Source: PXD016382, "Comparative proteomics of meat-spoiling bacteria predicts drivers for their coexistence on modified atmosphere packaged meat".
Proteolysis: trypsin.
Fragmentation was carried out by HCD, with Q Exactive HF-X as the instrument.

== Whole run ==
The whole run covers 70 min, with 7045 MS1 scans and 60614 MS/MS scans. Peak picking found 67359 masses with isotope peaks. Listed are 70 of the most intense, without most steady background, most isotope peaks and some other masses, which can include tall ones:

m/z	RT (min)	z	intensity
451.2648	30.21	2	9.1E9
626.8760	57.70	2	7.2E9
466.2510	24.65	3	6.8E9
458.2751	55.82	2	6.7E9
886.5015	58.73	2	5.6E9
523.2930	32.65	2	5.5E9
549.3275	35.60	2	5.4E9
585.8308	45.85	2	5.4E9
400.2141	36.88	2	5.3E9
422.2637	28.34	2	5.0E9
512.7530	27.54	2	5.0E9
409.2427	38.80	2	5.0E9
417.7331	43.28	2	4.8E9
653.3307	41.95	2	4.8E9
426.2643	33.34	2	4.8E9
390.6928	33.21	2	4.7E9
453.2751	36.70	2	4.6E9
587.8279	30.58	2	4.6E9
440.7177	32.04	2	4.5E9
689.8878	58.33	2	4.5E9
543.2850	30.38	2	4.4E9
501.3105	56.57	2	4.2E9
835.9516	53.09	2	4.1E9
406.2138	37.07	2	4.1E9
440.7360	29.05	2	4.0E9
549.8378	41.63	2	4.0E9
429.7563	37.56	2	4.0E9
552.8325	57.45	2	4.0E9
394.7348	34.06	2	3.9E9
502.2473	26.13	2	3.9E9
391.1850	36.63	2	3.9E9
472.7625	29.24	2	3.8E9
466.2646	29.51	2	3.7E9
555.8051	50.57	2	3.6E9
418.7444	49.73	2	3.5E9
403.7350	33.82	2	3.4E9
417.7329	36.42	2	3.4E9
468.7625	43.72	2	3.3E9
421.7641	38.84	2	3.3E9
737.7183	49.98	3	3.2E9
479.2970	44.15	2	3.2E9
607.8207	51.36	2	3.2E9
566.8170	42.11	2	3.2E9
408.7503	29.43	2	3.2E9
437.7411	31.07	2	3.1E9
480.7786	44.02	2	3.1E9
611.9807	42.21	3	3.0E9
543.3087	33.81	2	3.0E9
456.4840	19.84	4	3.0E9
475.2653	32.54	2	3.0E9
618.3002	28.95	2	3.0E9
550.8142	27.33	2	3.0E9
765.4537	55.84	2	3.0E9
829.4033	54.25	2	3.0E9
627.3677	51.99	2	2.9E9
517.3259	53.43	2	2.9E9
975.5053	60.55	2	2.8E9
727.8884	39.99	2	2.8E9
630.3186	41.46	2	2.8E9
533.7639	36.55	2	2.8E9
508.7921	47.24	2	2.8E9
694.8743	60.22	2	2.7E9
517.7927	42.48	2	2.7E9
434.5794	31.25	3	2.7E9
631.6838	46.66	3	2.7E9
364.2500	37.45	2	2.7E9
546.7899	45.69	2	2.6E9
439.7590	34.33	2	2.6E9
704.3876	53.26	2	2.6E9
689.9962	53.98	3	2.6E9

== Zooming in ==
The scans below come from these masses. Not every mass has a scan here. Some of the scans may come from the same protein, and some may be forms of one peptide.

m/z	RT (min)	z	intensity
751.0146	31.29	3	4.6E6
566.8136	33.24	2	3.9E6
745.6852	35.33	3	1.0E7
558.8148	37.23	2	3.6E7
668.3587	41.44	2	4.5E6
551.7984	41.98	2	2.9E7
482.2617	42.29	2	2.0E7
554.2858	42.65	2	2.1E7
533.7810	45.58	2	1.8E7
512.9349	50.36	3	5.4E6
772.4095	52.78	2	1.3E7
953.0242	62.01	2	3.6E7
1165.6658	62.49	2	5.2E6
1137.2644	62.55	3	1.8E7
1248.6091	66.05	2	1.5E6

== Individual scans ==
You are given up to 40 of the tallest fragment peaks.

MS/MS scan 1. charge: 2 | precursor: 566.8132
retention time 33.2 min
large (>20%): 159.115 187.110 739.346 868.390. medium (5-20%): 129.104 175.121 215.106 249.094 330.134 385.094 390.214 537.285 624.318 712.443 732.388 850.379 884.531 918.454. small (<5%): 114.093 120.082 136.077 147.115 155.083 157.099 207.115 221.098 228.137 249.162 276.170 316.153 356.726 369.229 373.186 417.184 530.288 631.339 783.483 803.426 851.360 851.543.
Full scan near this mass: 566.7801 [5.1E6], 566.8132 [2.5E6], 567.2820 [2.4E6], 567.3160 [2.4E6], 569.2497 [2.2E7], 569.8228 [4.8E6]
Peaks accounted for: 147.115 is y1 +K | 712.443 is y6 | 356.726 is y6^2+ | 783.483 is y7 +A | 884.531 is y8 +T | 249.094 is b2 +M[Oxidation]T | 129.104 is y1-18 | 221.098 is a2
Suggested sequence: M[Oxidation]TTAPQQLVK, probability 90%
From: Cytidine deaminase (C122C_0946, A0A9Q3XVM9)
Apparently also in the isolation window: DVDATTFAHR [z=2] - 175.121 is y1 | 215.106 is b2 | 330.134 is b3 | 530.288 is y4 | 631.339 is y5 | 732.388 is y6 | 803.426 is y7 | 918.454 is y8

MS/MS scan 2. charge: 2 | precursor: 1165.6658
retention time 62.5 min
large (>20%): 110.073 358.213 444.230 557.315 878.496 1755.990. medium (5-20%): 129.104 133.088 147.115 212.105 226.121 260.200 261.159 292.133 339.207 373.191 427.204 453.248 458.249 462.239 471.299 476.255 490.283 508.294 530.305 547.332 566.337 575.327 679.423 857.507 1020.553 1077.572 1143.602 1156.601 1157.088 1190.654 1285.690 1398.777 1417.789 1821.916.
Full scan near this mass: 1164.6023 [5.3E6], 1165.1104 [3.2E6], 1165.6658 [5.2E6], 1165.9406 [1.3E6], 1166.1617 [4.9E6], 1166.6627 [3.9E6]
Peaks accounted for: 147.115 is y1 +K | 261.159 is y2 +N | 358.213 is y3 +P | 471.299 is y4 +I | 1077.572 is y9 | 1190.654 is y10 +I | 1417.789 is y12 +NI | 1755.990 is y15 +PQI | 878.496 is y15^2+ | 476.255 is b5 | 575.327 is b6 +V | 129.104 is y1-18 | 458.249 is b5-18 | 557.315 is b6-18 | 547.332 is a6 | 212.105 is internal PN | 226.121 is internal PQ | 292.133 is internal SFG | 339.207 is internal PQI | 453.248 is internal PQIN | 566.337 is internal PQINI | 679.423 is internal PQINII
Suggested sequence: ALSFGVPQINIIQTDYVIPNK, probability 65%; or AISFGVPQINIIQTDYVIPNK, probability 25%
These differ only by I and L, which have the same mass.
From: Accessory secretory protein Asp1 (C122C_0693, A0ABM9V4W1)

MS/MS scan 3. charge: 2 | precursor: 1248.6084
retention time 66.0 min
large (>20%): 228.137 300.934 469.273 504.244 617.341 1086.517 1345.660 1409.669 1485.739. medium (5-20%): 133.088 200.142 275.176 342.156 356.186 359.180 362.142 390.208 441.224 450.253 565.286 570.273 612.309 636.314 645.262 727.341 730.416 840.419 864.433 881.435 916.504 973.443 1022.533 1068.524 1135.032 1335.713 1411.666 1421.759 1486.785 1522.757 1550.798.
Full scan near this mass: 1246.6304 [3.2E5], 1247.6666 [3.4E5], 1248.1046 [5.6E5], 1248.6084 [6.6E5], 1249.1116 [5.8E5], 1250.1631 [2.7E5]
Peaks accounted for: 275.176 is y3 +AGK | 390.208 is y4 +D | 504.244 is y5 +N | 617.341 is y6 +I | 730.416 is y7 +L | 916.504 is y8 +W | 1485.739 is y13 | 228.137 is b2 +QV | 359.180 is b3 +M | 881.435 is b7 | 1421.759 is y13-64 | 1550.798 is y14-64 | 342.156 is b3-17 | 441.224 is b4-17 | 570.273 is b5-17 | 200.142 is a2
Suggested sequence: QVMVEFFEPDM[Oxidation]PIWLINDAGK isolated at M+1, probability 80%; or Q[Deamidated]VMVEFFEPDM[Oxidation]PIWLINDAGK, probability 5%
A deamidated peptide is hard to tell from a heavier isotope of the unmodified one.
From: Cytidine deaminase (C122C_0946, A0A9Q3XVM9)

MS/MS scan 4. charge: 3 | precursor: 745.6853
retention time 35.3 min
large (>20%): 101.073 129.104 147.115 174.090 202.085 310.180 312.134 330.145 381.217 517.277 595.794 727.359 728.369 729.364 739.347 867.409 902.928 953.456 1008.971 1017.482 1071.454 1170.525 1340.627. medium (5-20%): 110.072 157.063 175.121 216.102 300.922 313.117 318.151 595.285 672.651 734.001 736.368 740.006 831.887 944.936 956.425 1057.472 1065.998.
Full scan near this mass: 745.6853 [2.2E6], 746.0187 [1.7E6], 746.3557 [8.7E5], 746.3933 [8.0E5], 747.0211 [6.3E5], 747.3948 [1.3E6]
Peaks accounted for: 147.115 is y1 +K | 310.180 is y2 +Y | 381.217 is y3 +A | 727.359 is y6 +SQM | 956.425 is y8 +ND | 1071.454 is y9 +D | 1170.525 is y10 +V | 1340.627 is y12 +GI | 739.347 is y13^2+ +H | 831.887 is y15^2+ +NA | 867.409 is y16^2+ +A | 902.928 is y17^2+ +A | 953.456 is y18^2+ +T | 1017.482 is y19^2+ +Q | 202.085 is b2 +NS | 330.145 is b3 +Q | 129.104 is y1-18 | 944.936 is y18-17^2+ | 1008.971 is y19-17^2+ | 312.134 is b3-18 | 313.117 is b3-17 | 174.090 is a2 | 740.006 is prec-17^3+ | 216.102 is internal SQ | 101.073 is imm(Q) | 110.072 is imm(H)
Suggested sequence: NSQTAANAHGIVDNDSQMAYK, probability 99%
From: Accessory secretory protein Asp1 (C122C_0693, A0ABM9V4W1)

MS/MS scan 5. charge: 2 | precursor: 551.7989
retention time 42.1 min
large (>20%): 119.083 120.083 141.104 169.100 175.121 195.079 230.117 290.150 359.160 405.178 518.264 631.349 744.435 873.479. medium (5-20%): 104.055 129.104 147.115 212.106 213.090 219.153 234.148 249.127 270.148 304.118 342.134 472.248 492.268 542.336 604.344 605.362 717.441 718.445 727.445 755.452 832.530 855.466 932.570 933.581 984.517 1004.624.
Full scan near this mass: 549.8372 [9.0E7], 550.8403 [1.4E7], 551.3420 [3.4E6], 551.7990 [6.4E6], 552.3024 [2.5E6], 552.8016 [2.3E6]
Peaks accounted for: 175.121 is y1 +R | 290.150 is y2 +D | 405.178 is y3 +D | 518.264 is y4 +I | 631.349 is y5 +L | 744.435 is y6 +L | 873.479 is y7 +E | 230.117 is b2 +TQ | 359.160 is b3 +E | 472.248 is b4 +L | 855.466 is y7-18 | 984.517 is y8-17 | 492.268 is y8-18^2+ | 212.106 is b2-18 | 213.090 is b2-17 | 342.134 is b3-17
Suggested sequence: TQELLIDDR, probability 99%
From: Accessory secretory protein Asp1 (C122C_0693, A0ABM9V4W1)

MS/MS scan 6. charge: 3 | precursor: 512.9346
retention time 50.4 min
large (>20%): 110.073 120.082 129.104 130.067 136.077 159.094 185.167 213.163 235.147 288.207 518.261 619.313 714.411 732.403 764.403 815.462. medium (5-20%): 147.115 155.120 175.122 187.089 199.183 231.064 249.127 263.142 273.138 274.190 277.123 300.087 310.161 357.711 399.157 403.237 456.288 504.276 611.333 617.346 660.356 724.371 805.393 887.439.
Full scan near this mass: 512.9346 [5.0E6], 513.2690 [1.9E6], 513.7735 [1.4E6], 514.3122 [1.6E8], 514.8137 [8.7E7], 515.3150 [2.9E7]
Peaks accounted for: 175.122 is y1 +R | 288.207 is y2 +I | 403.237 is y3 +D | 518.261 is y4 +D | 805.393 is y6 +WT | 277.123 is b2 +FE | 504.276 is b4 +KV | 619.313 is b5 +D | 310.161 is b5^2+ | 732.403 is b6 +L | 249.127 is a2 | 231.064 is internal DD | 456.288 is internal KVDL | 120.082 is imm(F) | 159.094 is imm(W)
Suggested sequence: FEKVDLWTDDIR, probability 99%
From: Accessory secretory protein Asp1 (C122C_0693, A0ABM9V4W1)

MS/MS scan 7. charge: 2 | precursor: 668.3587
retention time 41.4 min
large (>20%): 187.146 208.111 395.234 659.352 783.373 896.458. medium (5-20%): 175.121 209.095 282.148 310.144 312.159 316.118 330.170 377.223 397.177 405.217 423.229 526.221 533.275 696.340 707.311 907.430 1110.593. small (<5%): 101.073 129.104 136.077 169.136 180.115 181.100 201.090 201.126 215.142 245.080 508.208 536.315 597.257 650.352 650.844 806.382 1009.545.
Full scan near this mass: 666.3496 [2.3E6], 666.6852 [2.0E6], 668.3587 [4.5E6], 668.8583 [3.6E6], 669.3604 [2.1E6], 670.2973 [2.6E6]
Peaks accounted for: 175.121 is y1 +R | 405.217 is y3 +TE | 533.275 is y4 +Q | 696.340 is y5 +Y | 783.373 is y6 +S | 896.458 is y7 +L | 1009.545 is y8 +I | 1110.593 is y9 +T | 208.111 is b2-18 | 209.095 is b2-17 | 310.144 is b3-17 | 423.229 is b4-17 | 536.315 is b5-17 | 101.073 is a1 | 659.352 is prec-18^2+ | 187.146 is internal TI-28 | 201.126 is internal LS | 215.142 is internal TI | 136.077 is imm(Y)
Suggested sequence: QPTILSYQTER, probability 99%
From: Accessory secretory protein Asp1 (C122C_0693, A0ABM9V4W1)

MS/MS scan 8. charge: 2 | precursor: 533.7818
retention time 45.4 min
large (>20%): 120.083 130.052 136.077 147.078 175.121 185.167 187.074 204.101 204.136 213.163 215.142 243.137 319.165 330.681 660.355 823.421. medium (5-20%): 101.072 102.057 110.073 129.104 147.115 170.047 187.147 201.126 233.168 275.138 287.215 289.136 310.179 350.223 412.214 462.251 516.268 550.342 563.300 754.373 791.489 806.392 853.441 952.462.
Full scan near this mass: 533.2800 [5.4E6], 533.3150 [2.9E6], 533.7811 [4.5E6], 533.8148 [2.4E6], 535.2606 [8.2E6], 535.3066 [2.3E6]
Peaks accounted for: 175.121 is y1 +R | 462.251 is y3 +WT | 563.300 is y4 +T | 660.355 is y5 +P | 330.681 is y5^2+ | 823.421 is y6 +Y | 412.214 is y6^2+ | 952.462 is y7 +E | 243.137 is b2 +LE | 806.392 is y6-17 | 215.142 is a2 | 102.057 is imm(E) | 136.077 is imm(Y)
Suggested sequence: LEYPTWTR isolated at M+1, probability 99%
From: Accessory secretory protein Asp1 (C122C_0693, A0ABM9V4W1)

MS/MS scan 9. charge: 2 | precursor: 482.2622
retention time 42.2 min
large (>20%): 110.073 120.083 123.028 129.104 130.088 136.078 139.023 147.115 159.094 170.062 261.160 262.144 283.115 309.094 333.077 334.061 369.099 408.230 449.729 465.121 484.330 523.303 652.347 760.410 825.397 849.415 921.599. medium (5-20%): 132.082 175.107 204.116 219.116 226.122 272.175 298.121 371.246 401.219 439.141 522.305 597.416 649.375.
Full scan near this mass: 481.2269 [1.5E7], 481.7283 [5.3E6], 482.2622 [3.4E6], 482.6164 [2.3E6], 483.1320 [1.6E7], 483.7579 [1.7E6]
Peaks accounted for: 147.115 is y1 +K | 261.160 is y2 +N | 408.230 is y3 +F | 649.375 is y5 +QI | 130.088 is y1-17 | 760.410 is y6-17 | 298.121 is b2-17 | 120.083 is imm(F) | 159.094 is imm(W)
Suggested sequence: WQQIFNK, probability 99%
From: Accessory secretory protein Asp1 (C122C_0693, A0ABM9V4W1)

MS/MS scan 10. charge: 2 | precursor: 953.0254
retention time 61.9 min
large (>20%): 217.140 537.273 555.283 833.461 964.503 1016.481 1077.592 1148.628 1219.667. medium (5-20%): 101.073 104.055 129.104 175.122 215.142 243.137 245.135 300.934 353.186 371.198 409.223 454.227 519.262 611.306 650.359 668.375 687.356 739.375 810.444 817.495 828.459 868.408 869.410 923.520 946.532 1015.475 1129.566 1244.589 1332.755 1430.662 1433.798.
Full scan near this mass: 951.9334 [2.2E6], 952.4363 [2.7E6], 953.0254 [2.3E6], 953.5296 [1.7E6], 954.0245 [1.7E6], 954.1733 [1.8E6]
Peaks accounted for: 833.461 is y8 | 964.503 is y9 +M | 1077.592 is y10 +L | 1148.628 is y11 +A | 1219.667 is y12 +A | 1332.755 is y13 +I | 1433.798 is y14 +T | 243.137 is b2 +EI | 371.198 is b3 +Q | 828.459 is b8 | 129.104 is y1-18 | 353.186 is b3-18 | 555.283 is b5-18 | 668.375 is b6-18 | 810.444 is b8-18 | 215.142 is a2 | 101.073 is imm(Q) | 104.055 is imm(M)
Suggested sequence: EIQTTIAALMPGSFNALK, probability 99%
From: a variant or close relative of Cytidine deaminase (C122C_0946, A0A9Q3XVM9)
Apparently also in the isolation window: MLNDGEDLFEQAMSFR [z=2] - 175.122 is y1 | 245.135 is b2 | 409.223 is y3 | 611.306 is y5 | 868.408 is y7 | 1015.475 is y8

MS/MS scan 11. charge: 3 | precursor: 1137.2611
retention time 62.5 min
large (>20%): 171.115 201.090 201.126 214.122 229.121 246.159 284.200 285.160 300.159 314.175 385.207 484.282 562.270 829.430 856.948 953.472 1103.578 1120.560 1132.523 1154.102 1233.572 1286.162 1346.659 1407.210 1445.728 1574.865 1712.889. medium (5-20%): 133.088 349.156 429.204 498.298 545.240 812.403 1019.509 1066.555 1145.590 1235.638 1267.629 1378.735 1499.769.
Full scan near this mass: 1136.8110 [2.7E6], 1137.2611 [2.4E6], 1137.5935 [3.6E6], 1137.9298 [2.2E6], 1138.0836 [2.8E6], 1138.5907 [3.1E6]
Peaks accounted for: 953.472 is y8 | 1066.555 is y9 +L | 1378.735 is y13 | 1574.865 is y15 +PV | 1154.102 is y21^2+ | 1235.638 is y22^2+ +Y | 1286.162 is y23^2+ +T | 1407.210 is y25^2+ +NQ | 171.115 is b2 +VA | 284.200 is b3 +L | 484.282 is b5 +EA | 1103.578 is b10 | 1145.590 is y21-17^2+ | 314.175 is internal ALE
Suggested sequence: VALEALNQTYTPYSHFPVGAALLTDNDTIFK, probability 90%
From: Cytidine deaminase (C122C_0946, A0A9Q3XVM9)

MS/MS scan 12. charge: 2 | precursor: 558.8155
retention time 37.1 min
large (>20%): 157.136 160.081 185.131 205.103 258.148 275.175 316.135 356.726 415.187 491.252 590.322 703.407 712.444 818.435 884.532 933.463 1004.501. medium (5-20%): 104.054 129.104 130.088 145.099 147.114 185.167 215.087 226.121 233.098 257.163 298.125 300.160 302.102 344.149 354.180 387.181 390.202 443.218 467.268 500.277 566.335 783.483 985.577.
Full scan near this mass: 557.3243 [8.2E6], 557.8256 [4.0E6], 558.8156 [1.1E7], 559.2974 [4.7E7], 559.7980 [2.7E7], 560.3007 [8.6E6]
Against scan 1, the neutral mass is about 16.00 Da lighter. The peaks in common include that scan's y1, y6, y6^2+, y7 and y8. Moved by the same mass: that scan's b2 to 233.098.
Peaks accounted for: 147.114 is y1 +K | 712.444 is y6 | 356.726 is y6^2+ | 783.483 is y7 +A | 884.532 is y8 +T | 985.577 is y9 +T | 233.098 is b2 +MT | 129.104 is y1-18 | 130.088 is y1-17 | 215.087 is b2-18 | 316.135 is b3-18 | 205.103 is a2 | 354.180 is internal PQQ | 467.268 is internal PQQL | 566.335 is internal PQQLV | 104.054 is imm(M)
Suggested sequence: MTTAPQQLVK, probability 99%
From: Cytidine deaminase (C122C_0946, A0A9Q3XVM9)
Apparently also in the isolation window: LADDLVTDQK [z=2] - 185.131 is b2 | 275.175 is y2 | 300.160 is b3 | 390.202 is y3 | 415.187 is b4 | 491.252 is y4 | 590.322 is y5 | 703.407 is y6 | 818.435 is y7 | 933.463 is y8 | 1004.501 is y9

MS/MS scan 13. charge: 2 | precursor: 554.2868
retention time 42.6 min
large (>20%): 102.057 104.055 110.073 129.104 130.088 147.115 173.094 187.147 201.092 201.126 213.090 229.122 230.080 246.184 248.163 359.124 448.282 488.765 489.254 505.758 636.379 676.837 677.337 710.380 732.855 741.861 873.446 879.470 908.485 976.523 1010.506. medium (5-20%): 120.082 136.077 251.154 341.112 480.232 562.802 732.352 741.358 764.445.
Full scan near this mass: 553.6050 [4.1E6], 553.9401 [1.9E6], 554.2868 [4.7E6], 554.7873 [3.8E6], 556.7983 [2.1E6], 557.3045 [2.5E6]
Peaks accounted for: 147.115 is y1 +K | 248.163 is y2 +T | 636.379 is y5 +FLQ | 764.445 is y6 +Q | 879.470 is y7 +D | 976.523 is y8 +P | 488.765 is y8^2+ | 732.352 is b6 | 129.104 is y1-18 | 130.088 is y1-17 | 104.055 is imm(M) | 120.082 is imm(F)
Suggested sequence: MPDQFLQTK, probability 99%
From: Accessory secretory protein Asp1 (C122C_0693, A0ABM9V4W1)

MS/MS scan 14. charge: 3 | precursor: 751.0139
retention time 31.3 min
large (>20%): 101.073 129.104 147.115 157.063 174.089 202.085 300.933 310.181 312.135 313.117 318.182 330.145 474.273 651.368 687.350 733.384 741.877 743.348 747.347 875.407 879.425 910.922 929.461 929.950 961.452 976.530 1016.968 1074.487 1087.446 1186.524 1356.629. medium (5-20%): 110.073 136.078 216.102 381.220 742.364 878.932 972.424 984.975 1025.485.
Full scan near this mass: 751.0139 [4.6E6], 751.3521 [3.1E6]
Compared with scan 4, the neutral mass is about 15.99 Da heavier. Recurring here: that scan's b2, b3, y1, y2 and y3. Moved by the same mass: that scan's y6 to 743.348, y8 to 972.424, y9 to 1087.446, y10 to 1186.524, y12 to 1356.629.
Peaks accounted for: 147.115 is y1 +K | 310.181 is y2 +Y | 381.220 is y3 +A | 743.348 is y6 +SQM[Oxidation] | 972.424 is y8 +ND | 1087.446 is y9 +D | 1186.524 is y10 +V | 1356.629 is y12 +GI | 747.347 is y13^2+ +H | 875.407 is y16^2+ +ANA | 910.922 is y17^2+ +A | 961.452 is y18^2+ +T | 1025.485 is y19^2+ +Q | 202.085 is b2 +NS | 330.145 is b3 +Q | 129.104 is y1-18 | 878.932 is y17-64^2+ | 1016.968 is y19-17^2+ | 312.135 is b3-18 | 313.117 is b3-17 | 174.089 is a2 | 216.102 is internal SQ | 101.073 is imm(Q) | 110.073 is imm(H) | 136.078 is imm(Y)
Suggested sequence: NSQTAANAHGIVDNDSQM[Oxidation]AYK, probability 99%
From: Accessory secretory protein Asp1 (C122C_0693, A0ABM9V4W1)

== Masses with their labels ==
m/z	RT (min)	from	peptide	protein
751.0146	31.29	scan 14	NSQTAANAHGIVDNDSQM[Oxidation]AYK	Accessory secretory protein Asp1 (A0ABM9V4W1)
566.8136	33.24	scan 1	M[Oxidation]TTAPQQLVK	Cytidine deaminase (A0A9Q3XVM9)
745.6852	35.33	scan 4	NSQTAANAHGIVDNDSQMAYK	Accessory secretory protein Asp1 (A0ABM9V4W1)
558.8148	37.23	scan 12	MTTAPQQLVK	Cytidine deaminase (A0A9Q3XVM9)
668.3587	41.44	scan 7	QPTILSYQTER	Accessory secretory protein Asp1 (A0ABM9V4W1)
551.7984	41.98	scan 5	TQELLIDDR	Accessory secretory protein Asp1 (A0ABM9V4W1)
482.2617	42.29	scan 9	WQQIFNK	Accessory secretory protein Asp1 (A0ABM9V4W1)
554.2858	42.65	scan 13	MPDQFLQTK	Accessory secretory protein Asp1 (A0ABM9V4W1)
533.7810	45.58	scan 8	LEYPTWTR isolated at M+1	Accessory secretory protein Asp1 (A0ABM9V4W1)
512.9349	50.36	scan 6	FEKVDLWTDDIR	Accessory secretory protein Asp1 (A0ABM9V4W1)
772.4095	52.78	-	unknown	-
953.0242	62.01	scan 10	EIQTTIAALMPGSFNALK	a variant or close relative of Cytidine deaminase (A0A9Q3XVM9)
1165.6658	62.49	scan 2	ALSFGVPQINIIQTDYVIPNK (I or L uncertain)	Accessory secretory protein Asp1 (A0ABM9V4W1)
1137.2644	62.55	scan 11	VALEALNQTYTPYSHFPVGAALLTDNDTIFK	Cytidine deaminase (A0A9Q3XVM9)
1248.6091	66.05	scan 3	QVMVEFFEPDM[Oxidation]PIWLINDAGK isolated at M+1 (uncertain)	Cytidine deaminase (A0A9Q3XVM9)

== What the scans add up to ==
- Scans 1, 3, 10, 11 and 12: 4 peptides of Cytidine deaminase (C122C_0946, A0A9Q3XVM9) or of its close relatives.
- Scans 2, 4, 5, 6, 7, 8, 9, 13 and 14: 8 peptides of Accessory secretory protein Asp1 (C122C_0693, A0ABM9V4W1). These scans cover residues 113-141, 234-244, 353-373, 403-432 and 480-486 of its 492 residues.